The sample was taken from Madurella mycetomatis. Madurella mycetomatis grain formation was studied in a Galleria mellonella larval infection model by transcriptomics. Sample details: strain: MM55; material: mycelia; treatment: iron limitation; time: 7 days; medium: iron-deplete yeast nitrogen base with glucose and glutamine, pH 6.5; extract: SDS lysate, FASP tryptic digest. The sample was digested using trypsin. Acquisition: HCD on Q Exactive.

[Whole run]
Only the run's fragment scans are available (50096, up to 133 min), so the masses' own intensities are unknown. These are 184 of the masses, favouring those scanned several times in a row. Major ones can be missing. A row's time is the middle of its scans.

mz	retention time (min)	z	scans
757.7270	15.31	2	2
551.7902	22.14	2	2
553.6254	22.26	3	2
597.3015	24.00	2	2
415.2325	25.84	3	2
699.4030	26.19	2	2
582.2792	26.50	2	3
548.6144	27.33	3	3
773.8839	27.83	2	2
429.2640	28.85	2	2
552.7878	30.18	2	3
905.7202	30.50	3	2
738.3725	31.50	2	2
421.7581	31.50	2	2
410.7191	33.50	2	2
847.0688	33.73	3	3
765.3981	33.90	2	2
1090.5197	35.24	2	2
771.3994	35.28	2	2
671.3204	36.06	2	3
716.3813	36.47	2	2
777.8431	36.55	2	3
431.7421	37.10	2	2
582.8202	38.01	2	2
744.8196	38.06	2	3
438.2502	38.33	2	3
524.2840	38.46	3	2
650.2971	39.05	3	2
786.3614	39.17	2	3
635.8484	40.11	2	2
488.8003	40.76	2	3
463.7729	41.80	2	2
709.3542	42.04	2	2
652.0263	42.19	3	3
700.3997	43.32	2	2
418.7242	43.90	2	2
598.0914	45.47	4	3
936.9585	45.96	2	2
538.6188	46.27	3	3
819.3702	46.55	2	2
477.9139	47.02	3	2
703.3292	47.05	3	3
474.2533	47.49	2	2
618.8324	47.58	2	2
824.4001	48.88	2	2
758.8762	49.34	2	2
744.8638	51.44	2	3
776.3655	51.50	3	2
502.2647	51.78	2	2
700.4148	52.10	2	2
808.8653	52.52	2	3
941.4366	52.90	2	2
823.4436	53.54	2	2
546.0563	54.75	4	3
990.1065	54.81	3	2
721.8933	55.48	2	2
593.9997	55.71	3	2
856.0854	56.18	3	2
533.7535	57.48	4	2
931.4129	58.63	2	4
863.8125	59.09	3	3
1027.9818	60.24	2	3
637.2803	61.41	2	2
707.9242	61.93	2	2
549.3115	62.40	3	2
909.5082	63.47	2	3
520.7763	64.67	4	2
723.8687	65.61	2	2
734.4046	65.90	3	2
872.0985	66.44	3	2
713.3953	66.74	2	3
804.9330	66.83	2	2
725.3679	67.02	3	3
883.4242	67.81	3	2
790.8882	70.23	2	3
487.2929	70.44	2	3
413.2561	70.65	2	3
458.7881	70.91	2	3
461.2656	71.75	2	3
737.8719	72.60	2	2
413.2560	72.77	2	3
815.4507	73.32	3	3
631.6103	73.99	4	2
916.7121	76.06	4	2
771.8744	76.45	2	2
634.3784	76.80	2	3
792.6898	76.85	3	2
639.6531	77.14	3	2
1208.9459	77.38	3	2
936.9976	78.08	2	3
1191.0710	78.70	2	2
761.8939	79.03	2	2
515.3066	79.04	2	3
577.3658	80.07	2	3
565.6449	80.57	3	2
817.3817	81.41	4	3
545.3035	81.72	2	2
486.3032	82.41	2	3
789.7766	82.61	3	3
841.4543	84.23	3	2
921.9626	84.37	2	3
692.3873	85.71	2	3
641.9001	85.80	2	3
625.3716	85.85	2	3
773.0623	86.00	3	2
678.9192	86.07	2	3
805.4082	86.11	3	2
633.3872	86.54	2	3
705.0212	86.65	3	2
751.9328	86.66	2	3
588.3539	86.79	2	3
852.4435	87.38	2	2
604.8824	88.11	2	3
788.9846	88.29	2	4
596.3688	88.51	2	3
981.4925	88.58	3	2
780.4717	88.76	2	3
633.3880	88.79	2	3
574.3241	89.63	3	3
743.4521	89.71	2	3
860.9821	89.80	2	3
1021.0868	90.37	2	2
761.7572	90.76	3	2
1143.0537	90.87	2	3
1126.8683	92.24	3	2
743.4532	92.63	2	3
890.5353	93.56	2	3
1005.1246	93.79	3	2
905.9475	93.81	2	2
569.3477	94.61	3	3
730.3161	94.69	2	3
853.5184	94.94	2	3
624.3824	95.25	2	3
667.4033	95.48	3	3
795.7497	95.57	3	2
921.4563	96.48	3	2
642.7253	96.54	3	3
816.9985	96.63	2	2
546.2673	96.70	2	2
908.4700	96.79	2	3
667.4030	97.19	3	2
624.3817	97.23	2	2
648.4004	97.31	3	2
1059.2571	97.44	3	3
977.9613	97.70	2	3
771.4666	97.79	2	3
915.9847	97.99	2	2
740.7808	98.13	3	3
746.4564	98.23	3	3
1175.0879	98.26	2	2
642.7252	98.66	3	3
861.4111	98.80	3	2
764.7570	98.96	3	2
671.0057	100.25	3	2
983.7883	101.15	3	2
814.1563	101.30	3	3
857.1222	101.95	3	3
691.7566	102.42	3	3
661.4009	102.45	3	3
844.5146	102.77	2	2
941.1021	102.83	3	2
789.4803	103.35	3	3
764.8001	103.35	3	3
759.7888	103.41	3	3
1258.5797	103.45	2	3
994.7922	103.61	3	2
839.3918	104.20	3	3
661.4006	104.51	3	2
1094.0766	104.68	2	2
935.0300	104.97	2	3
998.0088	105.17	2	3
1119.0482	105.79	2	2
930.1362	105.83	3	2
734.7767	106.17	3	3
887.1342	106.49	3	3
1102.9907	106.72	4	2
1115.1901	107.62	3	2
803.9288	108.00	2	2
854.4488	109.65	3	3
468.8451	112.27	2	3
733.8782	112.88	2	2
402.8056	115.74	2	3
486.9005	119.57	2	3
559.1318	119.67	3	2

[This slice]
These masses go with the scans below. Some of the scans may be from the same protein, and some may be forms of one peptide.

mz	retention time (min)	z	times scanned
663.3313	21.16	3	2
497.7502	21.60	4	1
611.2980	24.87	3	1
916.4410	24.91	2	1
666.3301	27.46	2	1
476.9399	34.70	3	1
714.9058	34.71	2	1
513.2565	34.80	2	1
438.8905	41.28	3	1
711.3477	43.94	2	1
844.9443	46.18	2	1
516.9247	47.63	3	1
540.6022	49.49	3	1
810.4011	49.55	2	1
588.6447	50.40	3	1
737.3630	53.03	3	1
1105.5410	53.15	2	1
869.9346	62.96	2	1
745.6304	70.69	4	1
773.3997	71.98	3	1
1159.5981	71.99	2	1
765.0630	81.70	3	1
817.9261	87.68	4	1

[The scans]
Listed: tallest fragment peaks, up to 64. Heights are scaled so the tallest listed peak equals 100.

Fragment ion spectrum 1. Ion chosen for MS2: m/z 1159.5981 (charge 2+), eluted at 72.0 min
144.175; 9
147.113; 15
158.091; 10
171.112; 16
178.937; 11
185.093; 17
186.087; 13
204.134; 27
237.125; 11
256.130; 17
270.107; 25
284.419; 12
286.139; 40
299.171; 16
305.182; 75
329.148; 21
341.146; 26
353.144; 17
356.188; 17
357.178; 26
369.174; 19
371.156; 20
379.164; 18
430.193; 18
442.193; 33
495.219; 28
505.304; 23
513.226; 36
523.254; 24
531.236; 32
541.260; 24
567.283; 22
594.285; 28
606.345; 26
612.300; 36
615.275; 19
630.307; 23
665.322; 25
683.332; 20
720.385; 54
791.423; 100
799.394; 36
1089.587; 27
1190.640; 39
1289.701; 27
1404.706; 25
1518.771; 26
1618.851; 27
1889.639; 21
Annotation: 147.113 [y1 +K] | 204.134 [y2 +G] | 305.182 [y3 +T] | 606.345 [y6 +TSI] | 720.385 [y7 +N] | 791.423 [y8 +A] | 1089.587 [y11 +NAL] | 1190.640 [y12 +T] | 1289.701 [y13 +V] | 1518.771 [y15 +ND] | 171.112 [b2 +VA] | 286.139 [b3 +D] | 357.178 [b4 +A] | 630.307 [b7 +TTA] | 541.260 [b6-H2O] | 612.300 [b7-H2O] | 683.332 [b8-H2O] | 158.091 [internal NA-CO] | 186.087 [internal NA] | 299.171 [internal NAL] | 430.193 [internal NDVT]
Putative peptide: VADATTAAVNDVTNALANTSITGK
Assignment confidence: 0.99
Source protein: Single-stranded TG1-3 DNA-binding protein (MMYC01_200135, A0A150ASG8)

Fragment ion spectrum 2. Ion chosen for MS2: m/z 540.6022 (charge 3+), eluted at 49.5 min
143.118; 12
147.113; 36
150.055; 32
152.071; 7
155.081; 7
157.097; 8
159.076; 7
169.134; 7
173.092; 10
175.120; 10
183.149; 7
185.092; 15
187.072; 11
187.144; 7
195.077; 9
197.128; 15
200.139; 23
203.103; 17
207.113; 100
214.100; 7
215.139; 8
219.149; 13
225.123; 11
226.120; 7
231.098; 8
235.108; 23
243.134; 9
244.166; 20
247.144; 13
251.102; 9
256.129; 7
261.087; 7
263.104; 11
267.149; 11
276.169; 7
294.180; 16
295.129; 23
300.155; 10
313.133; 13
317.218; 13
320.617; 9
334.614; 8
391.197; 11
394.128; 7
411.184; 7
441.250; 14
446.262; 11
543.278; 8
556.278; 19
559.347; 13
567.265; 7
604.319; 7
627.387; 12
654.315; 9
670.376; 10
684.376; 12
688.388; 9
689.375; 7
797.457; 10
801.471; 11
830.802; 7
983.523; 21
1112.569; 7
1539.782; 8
Annotation: 147.113 [y1 +K] | 294.180 [y2 +F] | 441.250 [y3 +F] | 556.278 [y4 +D] | 684.376 [y5 +K] | 797.457 [y6 +L] | 983.523 [y8 +GE] | 1112.569 [y9 +E] | 235.108 [b2 +AY] | 276.169 [y2-H2O] | 207.113 [a2] | 300.155 [internal GEL] | 391.197 [internal KDF]
Putative peptide: AYATTEGELKDFFK
Assignment confidence: 0.99
Source protein: Single-stranded TG1-3 DNA-binding protein (MMYC01_200135, A0A150ASG8)

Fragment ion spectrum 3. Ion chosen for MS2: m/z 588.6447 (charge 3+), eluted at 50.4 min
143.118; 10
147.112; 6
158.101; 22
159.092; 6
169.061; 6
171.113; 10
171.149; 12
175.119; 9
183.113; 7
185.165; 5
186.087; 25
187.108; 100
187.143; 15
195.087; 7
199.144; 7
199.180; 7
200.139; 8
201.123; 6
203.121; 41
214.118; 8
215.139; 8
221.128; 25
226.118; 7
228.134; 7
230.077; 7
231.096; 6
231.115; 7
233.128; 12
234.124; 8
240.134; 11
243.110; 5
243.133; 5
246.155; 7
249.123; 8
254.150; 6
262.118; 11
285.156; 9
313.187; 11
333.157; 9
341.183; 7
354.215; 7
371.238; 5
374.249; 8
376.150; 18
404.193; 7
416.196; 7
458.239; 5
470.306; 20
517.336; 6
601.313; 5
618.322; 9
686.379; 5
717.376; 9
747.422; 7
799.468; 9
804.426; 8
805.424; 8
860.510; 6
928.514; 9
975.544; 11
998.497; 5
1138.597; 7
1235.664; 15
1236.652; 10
Annotation: 147.112 [y1 +K] | 517.336 [y4 +EKL] | 747.422 [y6 +TE] | 860.510 [y7 +L] | 975.544 [y8 +D] | 1138.597 [y9 +Y] | 1235.664 [y10 +P] | 618.322 [y10^2] | 231.115 [b2 +MV] | 416.196 [b4 +AN] | 203.121 [a2]
Putative peptide: MVANLPYDLTEEKLK
Assignment confidence: 0.95
Source protein: Single-stranded TG1-3 DNA-binding protein (MMYC01_200135, A0A150ASG8)

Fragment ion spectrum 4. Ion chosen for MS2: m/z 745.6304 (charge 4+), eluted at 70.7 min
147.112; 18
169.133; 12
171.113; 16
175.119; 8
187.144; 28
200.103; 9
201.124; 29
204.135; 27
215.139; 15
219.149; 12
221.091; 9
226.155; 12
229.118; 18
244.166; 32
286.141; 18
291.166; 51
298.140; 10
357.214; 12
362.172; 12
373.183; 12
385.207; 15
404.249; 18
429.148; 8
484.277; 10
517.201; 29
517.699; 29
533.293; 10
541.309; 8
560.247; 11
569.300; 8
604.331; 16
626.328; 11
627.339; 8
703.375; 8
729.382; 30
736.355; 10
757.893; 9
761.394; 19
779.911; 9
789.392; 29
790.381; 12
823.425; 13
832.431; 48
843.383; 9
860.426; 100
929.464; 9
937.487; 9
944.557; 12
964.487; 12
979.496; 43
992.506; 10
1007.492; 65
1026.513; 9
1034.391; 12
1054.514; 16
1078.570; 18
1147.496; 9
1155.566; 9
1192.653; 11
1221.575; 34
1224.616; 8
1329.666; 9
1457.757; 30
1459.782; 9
Annotation: 147.112 [y1 +K] | 204.135 [y2 +G] | 291.166 [y3 +S] | 404.249 [y4 +L] | 533.293 [y5 +E] | 604.331 [y6 +A] | 944.557 [y9 +RAI] | 1457.757 [y14] | 729.382 [y14^2] | 779.911 [y15^2 +T] | 823.425 [y16^2 +S] | 937.487 [y18^2 +DL] | 373.183 [b3 +TDR] | 569.300 [b5 +PV] | 626.328 [b6 +G] | 789.392 [b7 +Y] | 860.426 [b8 +A] | 1007.492 [b9 +F] | 1221.575 [b11 +VD] | 541.309 [a5] | 761.394 [a7] | 832.431 [a8] | 979.496 [a9] | 201.124 [internal LS] | 221.091 [internal GY] | 229.118 [internal DL] | 286.141 [internal STP] | 362.172 [internal FVD] | 385.207 [internal AIAE]
Putative peptide: TDRPVGYAFVDLSTPTEADRAIAELSGK
Assignment confidence: 0.99
Source protein: Single-stranded TG1-3 DNA-binding protein (MMYC01_200135, A0A150ASG8)

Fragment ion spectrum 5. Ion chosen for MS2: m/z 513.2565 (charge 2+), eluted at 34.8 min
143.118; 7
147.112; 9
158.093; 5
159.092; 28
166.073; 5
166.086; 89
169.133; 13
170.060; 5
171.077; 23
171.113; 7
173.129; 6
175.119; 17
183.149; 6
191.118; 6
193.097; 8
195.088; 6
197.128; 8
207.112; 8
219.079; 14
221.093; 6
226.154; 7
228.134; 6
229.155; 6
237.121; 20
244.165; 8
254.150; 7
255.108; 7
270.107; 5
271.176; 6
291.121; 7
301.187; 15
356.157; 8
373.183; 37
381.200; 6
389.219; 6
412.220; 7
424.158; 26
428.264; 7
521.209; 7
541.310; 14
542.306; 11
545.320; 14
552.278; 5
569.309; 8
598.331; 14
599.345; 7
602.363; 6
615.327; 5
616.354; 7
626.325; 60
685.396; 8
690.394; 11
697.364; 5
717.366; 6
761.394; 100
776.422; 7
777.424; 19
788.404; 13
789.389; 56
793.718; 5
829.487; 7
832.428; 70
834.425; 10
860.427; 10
Compared with scan 4, this peptide measures about 1953.99 Da lighter. Shared peaks include that scan's b3, b5, b6, b7 and b8.
Annotation: 166.086 [y1 +F] | 237.121 [y2 +A] | 373.183 [b3 +TDR] | 569.309 [b5 +PV] | 626.325 [b6 +G] | 789.389 [b7 +Y] | 860.427 [b8 +A] | 356.157 [b3-NH3] | 552.278 [b5-NH3] | 541.310 [a5] | 598.331 [a6] | 761.394 [a7] | 832.428 [a8] | 254.150 [internal PVG]
Putative peptide: TDRPVGYAF
Assignment confidence: 0.98
Source protein: Single-stranded TG1-3 DNA-binding protein (MMYC01_200135, A0A150ASG8)

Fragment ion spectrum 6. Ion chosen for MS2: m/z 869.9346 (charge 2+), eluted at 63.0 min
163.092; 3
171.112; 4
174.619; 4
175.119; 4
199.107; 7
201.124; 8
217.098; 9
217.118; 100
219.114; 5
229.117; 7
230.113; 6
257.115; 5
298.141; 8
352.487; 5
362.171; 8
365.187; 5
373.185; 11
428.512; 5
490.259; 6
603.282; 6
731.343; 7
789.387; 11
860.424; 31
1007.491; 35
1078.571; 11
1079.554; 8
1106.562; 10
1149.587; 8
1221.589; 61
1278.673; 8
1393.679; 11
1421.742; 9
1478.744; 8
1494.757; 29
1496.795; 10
Compared with scan 5, this peptide measures about 713.36 Da heavier. Recurring here: scan 5's b3, b7 and b8.
Annotation: 217.118 [y2 +PT] | 373.185 [b3 +TDR] | 789.387 [b7] | 860.424 [b8 +A] | 1007.491 [b9 +F] | 1106.562 [b10 +V] | 1221.589 [b11 +D] | 199.107 [y2-H2O] | 1078.571 [a10] | 201.124 [internal LS] | 219.114 [internal AF] | 229.117 [internal DL] | 362.171 [internal FVD]
Putative peptide: TDRPVGYAFVDLSTPT
Assignment confidence: 0.90
Source protein: Single-stranded TG1-3 DNA-binding protein (MMYC01_200135, A0A150ASG8)

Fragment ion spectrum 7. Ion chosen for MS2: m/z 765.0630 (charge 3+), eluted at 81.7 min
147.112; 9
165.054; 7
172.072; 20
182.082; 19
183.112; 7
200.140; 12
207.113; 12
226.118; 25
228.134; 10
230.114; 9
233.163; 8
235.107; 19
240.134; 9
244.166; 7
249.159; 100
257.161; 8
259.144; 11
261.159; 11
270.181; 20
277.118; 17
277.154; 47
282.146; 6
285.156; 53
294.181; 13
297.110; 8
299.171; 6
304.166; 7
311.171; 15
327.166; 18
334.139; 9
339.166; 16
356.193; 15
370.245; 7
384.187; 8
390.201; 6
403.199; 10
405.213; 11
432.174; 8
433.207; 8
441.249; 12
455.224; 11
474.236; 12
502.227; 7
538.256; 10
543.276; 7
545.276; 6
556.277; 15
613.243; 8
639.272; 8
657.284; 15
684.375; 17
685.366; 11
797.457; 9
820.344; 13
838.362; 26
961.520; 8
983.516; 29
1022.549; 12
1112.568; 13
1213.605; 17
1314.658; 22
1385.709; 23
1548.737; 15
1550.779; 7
Relative to scan 2, the neutral mass is about 673.38 Da heavier. Shared peaks include that scan's y1, y2, y3, y4, y5, y6, y8 and y9.
Annotation: 147.112 [y1 +K] | 294.181 [y2 +F] | 441.249 [y3 +F] | 556.277 [y4 +D] | 684.375 [y5 +K] | 797.457 [y6 +L] | 983.516 [y8 +GE] | 1112.568 [y9 +E] | 1213.605 [y10 +T] | 1314.658 [y11 +T] | 1385.709 [y12 +A] | 1548.737 [y13 +Y] | 277.154 [b2 +LY] | 538.256 [y4-H2O] | 259.144 [b2-H2O] | 961.520 [b9-H2O] | 249.159 [a2] | 285.156 [internal IGN] | 299.171 [internal NLA] | 356.193 [internal GNLA]
Putative peptide: LYIGNLAYATTEGELKDFFK
Assignment confidence: 0.99
Source protein: Single-stranded TG1-3 DNA-binding protein (MMYC01_200135, A0A150ASG8)

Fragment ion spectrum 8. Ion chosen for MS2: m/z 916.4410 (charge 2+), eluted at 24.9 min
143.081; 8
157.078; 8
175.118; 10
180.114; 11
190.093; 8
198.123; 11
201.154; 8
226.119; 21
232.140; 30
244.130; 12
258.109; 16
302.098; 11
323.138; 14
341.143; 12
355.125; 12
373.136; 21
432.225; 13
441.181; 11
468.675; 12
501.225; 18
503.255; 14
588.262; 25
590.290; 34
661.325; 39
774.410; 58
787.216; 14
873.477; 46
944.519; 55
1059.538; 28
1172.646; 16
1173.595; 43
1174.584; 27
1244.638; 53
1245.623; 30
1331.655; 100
Annotation: 175.118 [y1 +R] | 232.140 [y2 +G] | 432.225 [y4 +AE] | 503.255 [y5 +A] | 590.290 [y6 +S] | 661.325 [y7 +A] | 774.410 [y8 +L] | 873.477 [y9 +V] | 944.519 [y10 +A] | 1059.538 [y11 +D] | 1173.595 [y12 +N] | 1244.638 [y13 +A] | 1331.655 [y14 +S] | 143.081 [b2 +AA] | 258.109 [b3 +D] | 373.136 [b4 +D] | 501.225 [b5 +K] | 588.262 [b6 +S] | 355.125 [b4-H2O] | 244.130 [internal DK] | 302.098 [internal ADD]
Putative peptide: AADDKSANDAVLASAAEGR
Assignment confidence: 0.99
Source protein: Single-stranded TG1-3 DNA-binding protein (MMYC01_200135, A0A150ASG8)

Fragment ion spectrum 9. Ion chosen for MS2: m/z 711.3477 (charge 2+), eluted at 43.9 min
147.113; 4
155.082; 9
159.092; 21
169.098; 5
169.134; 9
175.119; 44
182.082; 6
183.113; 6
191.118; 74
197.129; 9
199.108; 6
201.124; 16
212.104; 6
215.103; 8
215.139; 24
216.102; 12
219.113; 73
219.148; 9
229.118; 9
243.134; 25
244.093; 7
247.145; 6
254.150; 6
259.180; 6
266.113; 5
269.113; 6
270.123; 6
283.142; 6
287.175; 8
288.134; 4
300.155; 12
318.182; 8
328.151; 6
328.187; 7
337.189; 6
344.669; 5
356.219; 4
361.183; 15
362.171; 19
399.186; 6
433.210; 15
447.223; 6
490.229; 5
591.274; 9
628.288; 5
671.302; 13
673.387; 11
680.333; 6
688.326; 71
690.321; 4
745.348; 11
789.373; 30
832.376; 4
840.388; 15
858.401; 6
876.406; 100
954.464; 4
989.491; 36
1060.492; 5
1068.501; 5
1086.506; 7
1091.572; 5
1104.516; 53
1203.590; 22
Annotation: 175.119 [y1 +R] | 361.183 [y3 +AD] | 490.229 [y4 +E] | 591.274 [y5 +T] | 688.326 [y6 +P] | 344.669 [y6^2] | 789.373 [y7 +T] | 876.406 [y8 +S] | 989.491 [y9 +L] | 1104.516 [y10 +D] | 1203.590 [y11 +V] | 219.113 [b2 +AF] | 318.182 [b3 +V] | 433.210 [b4 +D] | 671.302 [y6-NH3] | 858.401 [y8-H2O] | 1086.506 [y10-H2O] | 191.118 [a2] | 183.113 [internal LS-H2O] | 199.108 [internal TP] | 201.124 [internal LS] | 215.103 [internal VD] | 219.148 [internal FV-CO] | 229.118 [internal DL] | 247.145 [internal FV] | 300.155 [internal TPT] | 328.151 [internal PTE] | 328.187 [internal VDL] | 362.171 [internal FVD] | 399.186 [internal PTEA]
Putative peptide: AFVDLSTPTEADR
Assignment confidence: 0.99
Source protein: Single-stranded TG1-3 DNA-binding protein (MMYC01_200135, A0A150ASG8)

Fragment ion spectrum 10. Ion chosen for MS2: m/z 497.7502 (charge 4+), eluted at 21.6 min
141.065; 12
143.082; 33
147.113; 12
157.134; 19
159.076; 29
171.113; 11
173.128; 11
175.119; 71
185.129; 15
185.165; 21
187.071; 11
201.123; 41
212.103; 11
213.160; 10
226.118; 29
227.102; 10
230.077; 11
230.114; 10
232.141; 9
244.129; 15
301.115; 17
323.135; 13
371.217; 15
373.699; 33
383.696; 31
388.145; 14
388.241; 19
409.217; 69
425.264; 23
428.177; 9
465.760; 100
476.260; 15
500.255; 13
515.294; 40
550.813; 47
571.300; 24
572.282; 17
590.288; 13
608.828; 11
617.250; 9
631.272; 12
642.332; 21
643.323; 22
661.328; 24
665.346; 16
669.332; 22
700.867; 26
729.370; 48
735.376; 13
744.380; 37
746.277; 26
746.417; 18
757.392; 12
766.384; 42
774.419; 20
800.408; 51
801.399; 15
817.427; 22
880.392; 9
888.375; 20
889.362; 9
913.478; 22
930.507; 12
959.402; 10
Compared with scan 8, this peptide measures about 156.10 Da heavier. Shared peaks include that scan's b2 and y1. Moved by the same mass: scan 8's y2 to 388.241 (y3 here), y7 to 817.427 (y8 here), y8 to 930.507 (y9 here).
Annotation: 175.119 [y1 +R] | 388.241 [y3 +GR] | 373.699 [y7^2] | 817.427 [y8 +A] | 409.217 [y8^2] | 930.507 [y9 +L] | 465.760 [y9^2] | 515.294 [y10^2 +V] | 550.813 [y11^2 +A] | 665.346 [y13^2 +ND] | 700.867 [y14^2 +A] | 744.380 [y15^2 +S] | 143.082 [b2 +AA] | 888.375 [b9] | 959.402 [b10 +A] | 371.217 [y3-NH3] | 500.255 [y4-NH3] | 571.300 [y5-NH3] | 642.332 [y6-NH3] | 729.370 [y7-NH3] | 800.408 [y8-NH3] | 913.478 [y9-NH3] | 735.376 [y15-H2O^2] | 230.114 [a3] | 141.065 [internal SA-H2O] | 157.134 [internal LA-CO] | 159.076 [internal SA] | 171.113 [internal AV] | 185.129 [internal LA] | 185.165 [internal VL-CO] | 187.071 [internal AD] | 213.160 [internal VL] | 230.077 [internal ND] | 244.129 [internal DK] | 301.115 [internal AND] | 388.145 [internal SAND]
Putative peptide: AADDKSANDAVLASAAEGRR
Assignment confidence: 0.99
Source protein: Single-stranded TG1-3 DNA-binding protein (MMYC01_200135, A0A150ASG8)

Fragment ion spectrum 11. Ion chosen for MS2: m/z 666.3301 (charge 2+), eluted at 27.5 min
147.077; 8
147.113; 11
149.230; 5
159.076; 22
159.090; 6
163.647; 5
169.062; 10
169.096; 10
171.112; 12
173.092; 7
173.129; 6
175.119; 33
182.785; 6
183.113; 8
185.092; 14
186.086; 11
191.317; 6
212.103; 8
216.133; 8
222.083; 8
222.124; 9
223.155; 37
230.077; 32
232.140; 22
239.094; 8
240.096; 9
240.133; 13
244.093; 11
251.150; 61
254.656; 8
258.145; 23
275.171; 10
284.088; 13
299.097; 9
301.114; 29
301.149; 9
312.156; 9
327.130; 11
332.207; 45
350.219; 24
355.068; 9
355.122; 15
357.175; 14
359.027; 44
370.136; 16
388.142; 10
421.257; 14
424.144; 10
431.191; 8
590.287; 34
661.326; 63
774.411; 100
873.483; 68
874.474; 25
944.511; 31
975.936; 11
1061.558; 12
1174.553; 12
Compared with scan 8, this peptide measures about 500.22 Da lighter. The peaks in common include scan 8's y1, y2, y6, y7, y8, y9 and y10.
Annotation: 175.119 [y1 +R] | 232.140 [y2 +G] | 590.287 [y6] | 661.326 [y7 +A] | 774.411 [y8 +L] | 873.483 [y9 +V] | 944.511 [y10 +A] | 159.076 [b2 +SA] | 388.142 [b4 +ND] | 370.136 [b4-H2O] | 301.114 [internal AND] | 301.149 [internal ASAA]
Putative peptide: SANDAVLASAAEGR
Assignment confidence: 0.99
Source protein: Single-stranded TG1-3 DNA-binding protein (MMYC01_200135, A0A150ASG8)

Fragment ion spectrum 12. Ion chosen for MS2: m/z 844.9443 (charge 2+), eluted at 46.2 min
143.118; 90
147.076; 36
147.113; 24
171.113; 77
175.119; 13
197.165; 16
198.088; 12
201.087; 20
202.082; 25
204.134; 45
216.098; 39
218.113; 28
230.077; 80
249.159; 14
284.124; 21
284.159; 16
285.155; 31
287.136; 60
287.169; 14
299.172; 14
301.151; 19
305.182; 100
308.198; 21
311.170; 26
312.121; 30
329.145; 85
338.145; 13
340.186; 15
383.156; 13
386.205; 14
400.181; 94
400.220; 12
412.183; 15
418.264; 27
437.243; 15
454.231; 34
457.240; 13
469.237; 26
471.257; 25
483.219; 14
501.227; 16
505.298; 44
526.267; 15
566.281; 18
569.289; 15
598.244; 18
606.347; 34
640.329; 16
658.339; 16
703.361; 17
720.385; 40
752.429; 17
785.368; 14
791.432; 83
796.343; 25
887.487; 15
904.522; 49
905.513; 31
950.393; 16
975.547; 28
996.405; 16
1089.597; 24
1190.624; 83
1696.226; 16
Relative to scan 1, this peptide measures about 629.31 Da lighter. Shared peaks include that scan's y1, y2, y3, y6, y7, y8, y11 and y12.
Annotation: 147.113 [y1 +K] | 204.134 [y2 +G] | 305.182 [y3 +T] | 418.264 [y4 +I] | 505.298 [y5 +S] | 606.347 [y6 +T] | 720.385 [y7 +N] | 791.432 [y8 +A] | 904.522 [y9 +L] | 975.547 [y10 +A] | 1089.597 [y11 +N] | 1190.624 [y12 +T] | 171.113 [b2 +AV] | 285.155 [b3 +N] | 400.181 [b4 +D] | 785.368 [b8] | 287.169 [y3-H2O] | 703.361 [y7-NH3] | 887.487 [y9-NH3] | 383.156 [b4-NH3] | 143.118 [a2] | 198.088 [internal TN-H2O] | 202.082 [internal ND-CO] | 216.098 [internal TN] | 230.077 [internal ND] | 287.136 [internal TNA] | 299.172 [internal NAL] | 329.145 [internal VND] | 386.205 [internal VTNA] | 400.220 [internal TNAL]
Putative peptide: AVNDVTNALANTSITGK
Assignment confidence: 0.99
Source protein: Single-stranded TG1-3 DNA-binding protein (MMYC01_200135, A0A150ASG8)

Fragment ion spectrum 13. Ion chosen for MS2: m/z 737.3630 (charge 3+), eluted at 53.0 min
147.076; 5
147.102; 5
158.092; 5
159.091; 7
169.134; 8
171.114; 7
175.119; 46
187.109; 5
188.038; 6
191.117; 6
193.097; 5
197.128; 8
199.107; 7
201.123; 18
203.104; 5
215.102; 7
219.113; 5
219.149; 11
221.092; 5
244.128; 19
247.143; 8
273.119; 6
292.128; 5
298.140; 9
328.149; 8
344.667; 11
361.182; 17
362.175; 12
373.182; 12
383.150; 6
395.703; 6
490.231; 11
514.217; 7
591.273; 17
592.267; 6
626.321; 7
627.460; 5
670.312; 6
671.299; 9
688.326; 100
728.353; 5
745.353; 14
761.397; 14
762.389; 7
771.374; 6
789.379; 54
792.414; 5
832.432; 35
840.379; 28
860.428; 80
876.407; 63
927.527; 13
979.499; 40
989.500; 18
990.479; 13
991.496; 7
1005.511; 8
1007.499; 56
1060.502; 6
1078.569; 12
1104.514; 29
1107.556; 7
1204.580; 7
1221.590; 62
Relative to scan 6, the neutral mass is about 471.21 Da heavier. The peaks in common include scan 6's b3, b7, b8, b9 and b11. Moved by the same mass: scan 6's y2 to 688.326 (y6 here).
Annotation: 175.119 [y1 +R] | 361.182 [y3 +AD] | 490.231 [y4 +E] | 591.273 [y5 +T] | 688.326 [y6 +P] | 344.667 [y6^2] | 876.407 [y8 +ST] | 989.500 [y9 +L] | 1104.514 [y10 +D] | 373.182 [b3 +TDR] | 626.321 [b6 +PVG] | 789.379 [b7 +Y] | 860.428 [b8 +A] | 1007.499 [b9 +F] | 1221.590 [b11 +VD] | 158.092 [y1-NH3] | 273.119 [y2-NH3] | 670.312 [y6-H2O] | 671.299 [y6-NH3] | 771.374 [b7-H2O] | 990.479 [b9-NH3] | 761.397 [a7] | 832.432 [a8] | 979.499 [a9] | 169.134 [internal PV-CO] | 171.114 [internal TP-CO] | 187.109 [internal VD-CO] | 191.117 [internal AF-CO] | 193.097 [internal GY-CO] | 197.128 [internal PV] | 199.107 [internal TP] | 201.123 [internal LS] | 215.102 [internal VD] | 219.113 [internal AF] | 219.149 [internal FV-CO] | 221.092 [internal GY] | 247.143 [internal FV] | 292.128 [internal GYA] | 328.149 [internal PTE] | 514.217 [internal PTEAD]
Putative peptide: TDRPVGYAFVDLSTPTEADR
Assignment confidence: 0.99
Source protein: Single-stranded TG1-3 DNA-binding protein (MMYC01_200135, A0A150ASG8)

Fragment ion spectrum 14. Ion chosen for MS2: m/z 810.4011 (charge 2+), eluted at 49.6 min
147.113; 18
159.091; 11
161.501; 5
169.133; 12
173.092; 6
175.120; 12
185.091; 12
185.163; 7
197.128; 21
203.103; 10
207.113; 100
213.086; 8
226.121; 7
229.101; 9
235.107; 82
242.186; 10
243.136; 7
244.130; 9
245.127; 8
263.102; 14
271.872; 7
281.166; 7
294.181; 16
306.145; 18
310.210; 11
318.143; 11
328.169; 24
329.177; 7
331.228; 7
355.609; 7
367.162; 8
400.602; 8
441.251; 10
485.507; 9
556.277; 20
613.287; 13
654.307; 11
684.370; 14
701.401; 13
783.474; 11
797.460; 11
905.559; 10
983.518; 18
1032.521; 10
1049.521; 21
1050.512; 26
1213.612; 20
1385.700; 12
Same neutral mass as scan 2, in a different charge state and at about the same time. The peaks in common include that scan's b2, y1, y2, y3, y4, y5, y6 and y8.
Annotation: 147.113 [y1 +K] | 294.181 [y2 +F] | 441.251 [y3 +F] | 556.277 [y4 +D] | 684.370 [y5 +K] | 797.460 [y6 +L] | 983.518 [y8 +GE] | 1213.612 [y10 +TE] | 1385.700 [y12 +AT] | 235.107 [b2 +AY] | 306.145 [b3 +A] | 207.113 [a2] | 173.092 [internal AT] | 185.091 [internal TT-H2O] | 203.103 [internal TT] | 242.186 [internal LK] | 243.136 [internal EL] | 244.130 [internal KD] | 263.102 [internal DF]
Putative peptide: AYATTEGELKDFFK
Assignment confidence: 0.99
Source protein: Single-stranded TG1-3 DNA-binding protein (MMYC01_200135, A0A150ASG8)

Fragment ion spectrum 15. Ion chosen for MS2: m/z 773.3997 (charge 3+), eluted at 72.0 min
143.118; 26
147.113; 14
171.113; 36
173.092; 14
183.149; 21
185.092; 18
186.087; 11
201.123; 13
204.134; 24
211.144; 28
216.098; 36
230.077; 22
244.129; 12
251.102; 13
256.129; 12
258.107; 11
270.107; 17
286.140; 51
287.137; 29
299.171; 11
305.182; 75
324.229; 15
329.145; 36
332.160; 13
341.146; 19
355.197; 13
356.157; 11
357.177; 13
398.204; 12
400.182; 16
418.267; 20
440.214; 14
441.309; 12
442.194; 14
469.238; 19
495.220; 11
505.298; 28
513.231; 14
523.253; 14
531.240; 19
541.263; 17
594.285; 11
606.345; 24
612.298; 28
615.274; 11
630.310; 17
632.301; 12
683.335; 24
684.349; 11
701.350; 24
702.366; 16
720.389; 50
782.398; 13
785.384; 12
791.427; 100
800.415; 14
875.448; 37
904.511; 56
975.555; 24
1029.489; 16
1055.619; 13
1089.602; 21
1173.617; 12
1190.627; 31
The same neutral mass as scan 1, in a different charge state and at about the same time. The peaks in common include scan 1's b4, b7, y1, y2, y3, y6, y7 and y8.
Annotation: 147.113 [y1 +K] | 204.134 [y2 +G] | 305.182 [y3 +T] | 418.267 [y4 +I] | 505.298 [y5 +S] | 606.345 [y6 +T] | 720.389 [y7 +N] | 791.427 [y8 +A] | 904.511 [y9 +L] | 975.555 [y10 +A] | 171.113 [b2 +VA] | 286.140 [b3 +D] | 357.177 [b4 +A] | 630.310 [b7 +TTA] | 701.350 [b8 +A] | 800.415 [b9 +V] | 1029.489 [b11 +ND] | 201.123 [y4-NH3^2] | 1173.617 [y12-NH3] | 440.214 [b5-H2O] | 541.263 [b6-H2O] | 612.298 [b7-H2O] | 683.335 [b8-H2O] | 782.398 [b9-H2O] | 143.118 [a2] | 173.092 [internal AT] | 186.087 [internal NA] | 216.098 [internal TN] | 230.077 [internal ND] | 244.129 [internal TAA] | 258.107 [internal ADA] | 287.137 [internal TNA] | 299.171 [internal NAL] | 329.145 [internal VND] | 400.182 [internal AVND]
Putative peptide: VADATTAAVNDVTNALANTSITGK
Assignment confidence: 0.99
Source protein: Single-stranded TG1-3 DNA-binding protein (MMYC01_200135, A0A150ASG8)

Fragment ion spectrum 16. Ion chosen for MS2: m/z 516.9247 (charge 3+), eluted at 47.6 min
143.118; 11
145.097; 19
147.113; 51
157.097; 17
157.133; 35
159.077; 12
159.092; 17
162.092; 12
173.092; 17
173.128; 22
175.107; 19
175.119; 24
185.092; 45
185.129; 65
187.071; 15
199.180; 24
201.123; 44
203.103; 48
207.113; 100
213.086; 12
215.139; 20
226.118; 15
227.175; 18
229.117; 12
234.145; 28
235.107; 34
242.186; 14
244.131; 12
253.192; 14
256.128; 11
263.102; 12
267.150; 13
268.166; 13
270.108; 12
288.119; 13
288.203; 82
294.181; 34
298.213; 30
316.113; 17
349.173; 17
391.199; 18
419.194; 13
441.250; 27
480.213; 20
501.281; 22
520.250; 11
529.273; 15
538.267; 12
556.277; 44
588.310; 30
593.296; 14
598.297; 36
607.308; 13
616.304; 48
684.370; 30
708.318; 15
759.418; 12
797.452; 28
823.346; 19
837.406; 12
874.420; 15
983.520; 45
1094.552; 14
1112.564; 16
Against scan 2, this peptide measures about 71.03 Da lighter. Shared peaks include scan 2's y1, y2, y3, y4, y5, y6, y8 and y9.
Annotation: 147.113 [y1 +K] | 294.181 [y2 +F] | 441.250 [y3 +F] | 556.277 [y4 +D] | 684.370 [y5 +K] | 797.452 [y6 +L] | 983.520 [y8 +GE] | 1112.564 [y9 +E] | 607.308 [y10^2 +T] | 235.107 [b2 +YA] | 538.267 [y4-H2O] | 1094.552 [y9-H2O] | 419.194 [b4-H2O] | 207.113 [a2] | 270.108 [internal TEG-H2O] | 288.119 [internal TEG] | 316.113 [internal EGE] | 391.199 [internal KDF]
Putative peptide: YATTEGELKDFFK
Assignment confidence: 0.99
Source protein: Single-stranded TG1-3 DNA-binding protein (MMYC01_200135, A0A150ASG8)

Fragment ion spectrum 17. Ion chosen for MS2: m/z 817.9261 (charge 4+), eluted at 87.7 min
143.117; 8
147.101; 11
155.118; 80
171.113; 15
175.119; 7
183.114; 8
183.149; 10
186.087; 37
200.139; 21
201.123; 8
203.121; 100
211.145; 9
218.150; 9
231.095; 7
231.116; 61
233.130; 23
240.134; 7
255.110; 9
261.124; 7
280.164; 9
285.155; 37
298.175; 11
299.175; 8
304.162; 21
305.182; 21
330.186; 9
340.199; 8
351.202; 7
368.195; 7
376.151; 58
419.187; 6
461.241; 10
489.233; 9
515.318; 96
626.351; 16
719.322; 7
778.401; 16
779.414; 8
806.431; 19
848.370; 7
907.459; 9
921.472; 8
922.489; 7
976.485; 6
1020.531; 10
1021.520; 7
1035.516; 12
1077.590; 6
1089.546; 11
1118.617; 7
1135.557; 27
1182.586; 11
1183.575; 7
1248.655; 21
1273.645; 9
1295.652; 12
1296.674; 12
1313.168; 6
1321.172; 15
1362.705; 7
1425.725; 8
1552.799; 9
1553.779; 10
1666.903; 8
Annotation: 218.150 [y2 +AK] | 305.182 [y3 +S] | 515.318 [y5 +PL] | 806.431 [y7 +YQ] | 921.472 [y8 +D] | 461.241 [y8^2] | 1035.516 [y9 +N] | 1182.586 [y10 +F] | 1295.652 [y11 +L] | 1552.799 [y13 +KE] | 1321.172 [y22^2] | 231.116 [b2 +VM] | 330.186 [b3 +V] | 200.139 [y2-H2O] | 201.123 [y2-NH3] | 626.351 [y6-NH3] | 1425.725 [y24-H2O^2] | 203.121 [a2] | 280.164 [internal PLS-H2O] | 285.155 [internal VAN] | 298.175 [internal PLS] | 376.151 [internal PYD] | 489.233 [internal LPYD] | 719.322 [internal PYDLTE]
Putative peptide: VMVANLPYDLTEEKLKELFNDYQPLSAK
Assignment confidence: 0.90
Source protein: Single-stranded TG1-3 DNA-binding protein (MMYC01_200135, A0A150ASG8)

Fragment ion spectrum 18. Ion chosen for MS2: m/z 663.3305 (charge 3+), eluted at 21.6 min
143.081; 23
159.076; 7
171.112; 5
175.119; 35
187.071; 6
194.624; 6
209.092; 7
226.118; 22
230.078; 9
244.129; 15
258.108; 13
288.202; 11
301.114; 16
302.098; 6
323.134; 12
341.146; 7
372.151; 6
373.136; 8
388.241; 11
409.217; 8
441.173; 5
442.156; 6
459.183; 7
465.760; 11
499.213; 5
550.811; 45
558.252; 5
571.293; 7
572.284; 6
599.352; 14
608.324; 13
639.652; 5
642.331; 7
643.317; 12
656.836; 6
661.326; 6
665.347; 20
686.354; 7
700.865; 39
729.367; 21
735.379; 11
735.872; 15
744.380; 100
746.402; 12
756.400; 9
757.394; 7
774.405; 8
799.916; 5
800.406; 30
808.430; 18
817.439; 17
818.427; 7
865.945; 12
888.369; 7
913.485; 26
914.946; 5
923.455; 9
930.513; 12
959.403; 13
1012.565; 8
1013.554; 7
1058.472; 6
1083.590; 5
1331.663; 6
The same neutral mass as scan 10, at another charge and at about the same time. The peaks in common include scan 10's y3, y8^2, y9, y9^2, y11^2, y13^2, y14^2 and y15^2.
Annotation: 175.119 [y1 +R] | 388.241 [y3 +GR] | 194.624 [y3^2] | 409.217 [y8^2] | 930.513 [y9 +L] | 465.760 [y9^2] | 550.811 [y11^2 +AV] | 608.324 [y12^2 +D] | 665.347 [y13^2 +N] | 700.865 [y14^2 +A] | 744.380 [y15^2 +S] | 808.430 [y16^2 +K] | 865.945 [y17^2 +D] | 923.455 [y18^2 +D] | 639.652 [y19^3 +A] | 143.081 [b2 +AA] | 258.108 [b3 +D] | 373.136 [b4 +D] | 888.369 [b9] | 959.403 [b10 +A] | 1058.472 [b11 +V] | 571.293 [y5-NH3] | 642.331 [y6-NH3] | 729.367 [y7-NH3] | 800.406 [y8-NH3] | 913.485 [y9-NH3] | 1083.590 [y11-NH3] | 656.836 [y13-NH3^2] | 735.379 [y15-H2O^2] | 735.872 [y15-NH3^2] | 799.916 [y16-NH3^2] | 914.946 [y18-NH3^2] | 159.076 [internal SA] | 171.112 [internal AV] | 187.071 [internal AD] | 230.078 [internal ND] | 244.129 [internal DK] | 301.114 [internal AND] | 302.098 [internal ADD] | 372.151 [internal ANDA]
Putative peptide: AADDKSANDAVLASAAEGRR
Assignment confidence: 0.99
Source protein: Single-stranded TG1-3 DNA-binding protein (MMYC01_200135, A0A150ASG8)

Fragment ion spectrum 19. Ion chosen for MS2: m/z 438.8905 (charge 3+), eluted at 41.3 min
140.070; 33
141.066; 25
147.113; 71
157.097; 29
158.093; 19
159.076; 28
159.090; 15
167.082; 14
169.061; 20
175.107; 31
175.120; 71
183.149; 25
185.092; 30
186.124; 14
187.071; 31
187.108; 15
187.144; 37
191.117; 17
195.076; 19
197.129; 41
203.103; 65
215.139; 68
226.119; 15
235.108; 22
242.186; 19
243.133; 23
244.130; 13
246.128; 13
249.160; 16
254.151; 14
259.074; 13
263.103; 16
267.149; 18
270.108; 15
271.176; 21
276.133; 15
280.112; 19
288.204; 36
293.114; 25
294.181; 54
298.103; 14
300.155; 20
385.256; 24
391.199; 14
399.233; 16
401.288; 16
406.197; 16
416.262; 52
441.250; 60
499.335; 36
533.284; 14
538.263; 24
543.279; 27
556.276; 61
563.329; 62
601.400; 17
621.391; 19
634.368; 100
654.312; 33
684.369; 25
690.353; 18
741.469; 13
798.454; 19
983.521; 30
Compared with scan 16, this peptide measures about 234.10 Da lighter. The peaks in common include scan 16's y1, y2, y3, y4, y5 and y8.
Annotation: 147.113 [y1 +K] | 294.181 [y2 +F] | 441.250 [y3 +F] | 556.276 [y4 +D] | 684.369 [y5 +K] | 399.233 [y6^2 +L] | 983.521 [y8 +GE] | 203.103 [b2 +TT] | 538.263 [y4-H2O] | 185.092 [b2-H2O] | 175.107 [a2] | 300.155 [internal GEL] | 391.199 [internal KDF]
Putative peptide: TTEGELKDFFK
Assignment confidence: 0.99
Source protein: Single-stranded TG1-3 DNA-binding protein (MMYC01_200135, A0A150ASG8)

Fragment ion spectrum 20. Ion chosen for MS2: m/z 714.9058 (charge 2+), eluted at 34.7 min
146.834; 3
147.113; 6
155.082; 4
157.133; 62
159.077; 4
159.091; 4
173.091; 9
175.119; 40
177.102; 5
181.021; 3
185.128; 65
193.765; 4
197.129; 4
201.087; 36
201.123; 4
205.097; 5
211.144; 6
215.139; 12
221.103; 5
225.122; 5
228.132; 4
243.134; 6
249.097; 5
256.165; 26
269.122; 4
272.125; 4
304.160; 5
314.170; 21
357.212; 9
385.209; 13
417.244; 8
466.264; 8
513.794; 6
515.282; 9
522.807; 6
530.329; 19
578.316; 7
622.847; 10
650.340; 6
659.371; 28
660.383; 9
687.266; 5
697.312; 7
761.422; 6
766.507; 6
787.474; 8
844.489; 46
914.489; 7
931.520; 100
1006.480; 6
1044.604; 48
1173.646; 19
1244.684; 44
Annotation: 175.119 [y1 +R] | 304.160 [y2 +E] | 417.244 [y3 +L] | 530.329 [y4 +I] | 659.371 [y5 +E] | 787.474 [y6 +K] | 844.489 [y7 +G] | 931.520 [y8 +S] | 466.264 [y8^2] | 1044.604 [y9 +L] | 522.807 [y9^2] | 1173.646 [y10 +E] | 1244.684 [y11 +A] | 622.847 [y11^2] | 185.128 [b2 +AI] | 256.165 [b3 +A] | 385.209 [b4 +E] | 914.489 [y8-NH3] | 578.316 [y10-H2O^2] | 157.133 [a2] | 357.212 [a4] | 173.091 [internal AE-CO] | 201.087 [internal AE] | 201.123 [internal LS] | 215.139 [internal EL-CO] | 225.122 [internal EL-H2O] | 243.134 [internal EL] | 314.170 [internal IAE]
Putative peptide: AIAELSGKEILER
Assignment confidence: 0.99
Source protein: Single-stranded TG1-3 DNA-binding protein (MMYC01_200135, A0A150ASG8)

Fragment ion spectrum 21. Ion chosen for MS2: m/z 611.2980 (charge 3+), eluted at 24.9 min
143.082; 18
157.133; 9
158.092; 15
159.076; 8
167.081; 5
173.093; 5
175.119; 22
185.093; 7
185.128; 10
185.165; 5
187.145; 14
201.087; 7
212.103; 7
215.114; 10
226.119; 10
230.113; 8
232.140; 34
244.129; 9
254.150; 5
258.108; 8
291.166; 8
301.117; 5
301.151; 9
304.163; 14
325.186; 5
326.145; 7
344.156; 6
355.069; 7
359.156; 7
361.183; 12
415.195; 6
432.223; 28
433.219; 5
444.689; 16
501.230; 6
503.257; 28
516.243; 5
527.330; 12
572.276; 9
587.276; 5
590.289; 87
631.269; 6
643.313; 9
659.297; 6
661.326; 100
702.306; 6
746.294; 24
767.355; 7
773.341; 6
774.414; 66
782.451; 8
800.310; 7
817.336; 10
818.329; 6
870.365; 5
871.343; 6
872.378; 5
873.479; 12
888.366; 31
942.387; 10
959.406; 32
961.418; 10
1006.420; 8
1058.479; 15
Same neutral mass as scan 8, at another charge and at about the same time. Recurring here: that scan's y1, y2, y4, y5, y6, y7, y8 and y9.
Annotation: 175.119 [y1 +R] | 232.140 [y2 +G] | 361.183 [y3 +E] | 432.223 [y4 +A] | 503.257 [y5 +A] | 590.289 [y6 +S] | 661.326 [y7 +A] | 774.414 [y8 +L] | 873.479 [y9 +V] | 143.082 [b2 +AA] | 258.108 [b3 +D] | 501.230 [b5 +DK] | 659.297 [b7 +SA] | 773.341 [b8 +N] | 888.366 [b9 +D] | 444.689 [b9^2] | 959.406 [b10 +A] | 1058.479 [b11 +V] | 158.092 [y1-NH3] | 215.114 [y2-NH3] | 344.156 [y3-NH3] | 415.195 [y4-NH3] | 572.276 [y6-H2O] | 643.313 [y7-H2O] | 870.365 [b9-H2O] | 871.343 [b9-NH3] | 942.387 [b10-NH3] | 230.113 [a3] | 157.133 [internal LA-CO] | 159.076 [internal SA] | 173.093 [internal AE-CO] | 185.128 [internal LA] | 201.087 [internal AE] | 244.129 [internal DK] | 301.117 [internal AND] | 301.151 [internal ASAA] | 359.156 [internal DDK]
Putative peptide: AADDKSANDAVLASAAEGR
Assignment confidence: 0.99
Source protein: Single-stranded TG1-3 DNA-binding protein (MMYC01_200135, A0A150ASG8)

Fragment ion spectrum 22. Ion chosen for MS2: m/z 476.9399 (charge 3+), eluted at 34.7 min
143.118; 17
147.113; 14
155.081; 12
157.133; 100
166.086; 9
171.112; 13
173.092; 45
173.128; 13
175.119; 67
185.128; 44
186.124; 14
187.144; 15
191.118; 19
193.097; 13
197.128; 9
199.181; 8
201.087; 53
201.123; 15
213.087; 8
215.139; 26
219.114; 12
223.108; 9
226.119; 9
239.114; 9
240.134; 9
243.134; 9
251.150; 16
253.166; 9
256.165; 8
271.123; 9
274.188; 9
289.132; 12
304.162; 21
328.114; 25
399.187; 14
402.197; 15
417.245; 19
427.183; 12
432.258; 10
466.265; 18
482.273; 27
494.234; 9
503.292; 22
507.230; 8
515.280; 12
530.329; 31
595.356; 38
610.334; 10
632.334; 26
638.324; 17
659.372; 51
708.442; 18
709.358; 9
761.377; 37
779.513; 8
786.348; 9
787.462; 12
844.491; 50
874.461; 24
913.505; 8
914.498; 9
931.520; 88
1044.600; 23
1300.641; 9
Same neutral mass as scan 20, at another charge and at about the same time. The peaks in common include that scan's y3, y4, y5, y6, y7, y8, y8^2 and y9.
Annotation: 175.119 [y1 +R] | 304.162 [y2 +E] | 417.245 [y3 +L] | 530.329 [y4 +I] | 659.372 [y5 +E] | 787.462 [y6 +K] | 844.491 [y7 +G] | 931.520 [y8 +S] | 466.265 [y8^2] | 1044.600 [y9 +L] | 185.128 [b2 +AI] | 256.165 [b3 +A] | 913.505 [y8-H2O] | 914.498 [y8-NH3] | 157.133 [a2] | 173.092 [internal AE-CO] | 173.128 [internal LS-CO] | 186.124 [internal GK] | 201.087 [internal AE] | 201.123 [internal LS] | 215.139 [internal EL-CO] | 243.134 [internal EL] | 402.197 [internal SGKE]
Putative peptide: AIAELSGKEILER
Assignment confidence: 0.99
Source protein: Single-stranded TG1-3 DNA-binding protein (MMYC01_200135, A0A150ASG8)
Likely interfering peptide: FAVC[Carbamidomethyl]KPDDVLEEAKER [z=4] - 219.114 [b2] | 432.258 [y3] | 503.292 [y4] | 632.334 [y5] | 761.377 [y6] | 874.461 [y7] | 1300.641 [y11]

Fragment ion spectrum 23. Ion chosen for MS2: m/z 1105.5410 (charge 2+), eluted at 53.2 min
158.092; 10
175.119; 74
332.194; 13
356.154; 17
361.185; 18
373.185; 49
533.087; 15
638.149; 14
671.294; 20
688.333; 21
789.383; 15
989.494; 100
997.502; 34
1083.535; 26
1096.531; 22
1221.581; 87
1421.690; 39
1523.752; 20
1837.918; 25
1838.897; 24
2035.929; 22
Same neutral mass as scan 13, at another charge and at about the same time. The peaks in common include that scan's b3, b7, b11, y1, y3, y6 and y9.
Annotation: 175.119 [y1 +R] | 361.185 [y3 +AD] | 688.333 [y6 +PTE] | 989.494 [y9 +LST] | 1837.918 [y17] | 997.502 [y18^2 +R] | 373.185 [b3 +TDR] | 789.383 [b7] | 1221.581 [b11] | 1421.690 [b13 +LS] | 2035.929 [b19] | 158.092 [y1-NH3] | 671.294 [y6-NH3] | 356.154 [b3-NH3] | 1096.531 [p-H2O^2]
Putative peptide: TDRPVGYAFVDLSTPTEADR
Assignment confidence: 0.90
Source protein: Single-stranded TG1-3 DNA-binding protein (MMYC01_200135, A0A150ASG8)

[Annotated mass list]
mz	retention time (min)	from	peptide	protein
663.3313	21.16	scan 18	AADDKSANDAVLASAAEGRR	Single-stranded TG1-3 DNA-binding protein (A0A150ASG8)
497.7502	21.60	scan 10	AADDKSANDAVLASAAEGRR	Single-stranded TG1-3 DNA-binding protein (A0A150ASG8)
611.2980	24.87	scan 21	AADDKSANDAVLASAAEGR	Single-stranded TG1-3 DNA-binding protein (A0A150ASG8)
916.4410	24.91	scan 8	AADDKSANDAVLASAAEGR	Single-stranded TG1-3 DNA-binding protein (A0A150ASG8)
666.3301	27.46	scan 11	SANDAVLASAAEGR	Single-stranded TG1-3 DNA-binding protein (A0A150ASG8)
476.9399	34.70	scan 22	AIAELSGKEILER	Single-stranded TG1-3 DNA-binding protein (A0A150ASG8)
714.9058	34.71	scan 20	AIAELSGKEILER	Single-stranded TG1-3 DNA-binding protein (A0A150ASG8)
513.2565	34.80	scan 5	TDRPVGYAF	Single-stranded TG1-3 DNA-binding protein (A0A150ASG8)
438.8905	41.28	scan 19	TTEGELKDFFK	Single-stranded TG1-3 DNA-binding protein (A0A150ASG8)
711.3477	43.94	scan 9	AFVDLSTPTEADR	Single-stranded TG1-3 DNA-binding protein (A0A150ASG8)
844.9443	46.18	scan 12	AVNDVTNALANTSITGK	Single-stranded TG1-3 DNA-binding protein (A0A150ASG8)
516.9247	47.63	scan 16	YATTEGELKDFFK	Single-stranded TG1-3 DNA-binding protein (A0A150ASG8)
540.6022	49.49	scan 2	AYATTEGELKDFFK	Single-stranded TG1-3 DNA-binding protein (A0A150ASG8)
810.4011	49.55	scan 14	AYATTEGELKDFFK	Single-stranded TG1-3 DNA-binding protein (A0A150ASG8)
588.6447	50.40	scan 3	MVANLPYDLTEEKLK	Single-stranded TG1-3 DNA-binding protein (A0A150ASG8)
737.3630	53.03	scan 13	TDRPVGYAFVDLSTPTEADR	Single-stranded TG1-3 DNA-binding protein (A0A150ASG8)
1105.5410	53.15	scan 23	TDRPVGYAFVDLSTPTEADR	Single-stranded TG1-3 DNA-binding protein (A0A150ASG8)
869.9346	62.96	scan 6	TDRPVGYAFVDLSTPT	Single-stranded TG1-3 DNA-binding protein (A0A150ASG8)
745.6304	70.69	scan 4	TDRPVGYAFVDLSTPTEADRAIAELSGK	Single-stranded TG1-3 DNA-binding protein (A0A150ASG8)
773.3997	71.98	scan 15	VADATTAAVNDVTNALANTSITGK	Single-stranded TG1-3 DNA-binding protein (A0A150ASG8)
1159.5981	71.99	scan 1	VADATTAAVNDVTNALANTSITGK	Single-stranded TG1-3 DNA-binding protein (A0A150ASG8)
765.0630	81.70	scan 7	LYIGNLAYATTEGELKDFFK	Single-stranded TG1-3 DNA-binding protein (A0A150ASG8)
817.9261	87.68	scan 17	VMVANLPYDLTEEKLKELFNDYQPLSAK	Single-stranded TG1-3 DNA-binding protein (A0A150ASG8)

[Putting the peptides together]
- Scans 1, 2, 3, 4, 5, 6, 7, 8, 9, 10, 11, 12, 13, 14, 15, 16, 17, 18, 19, 20, 21, 22 and 23: 17 peptides of Single-stranded TG1-3 DNA-binding protein (MMYC01_200135, A0A150ASG8). These scans cover residues 8-71, 86-118 and 242-269 of its 364 residues.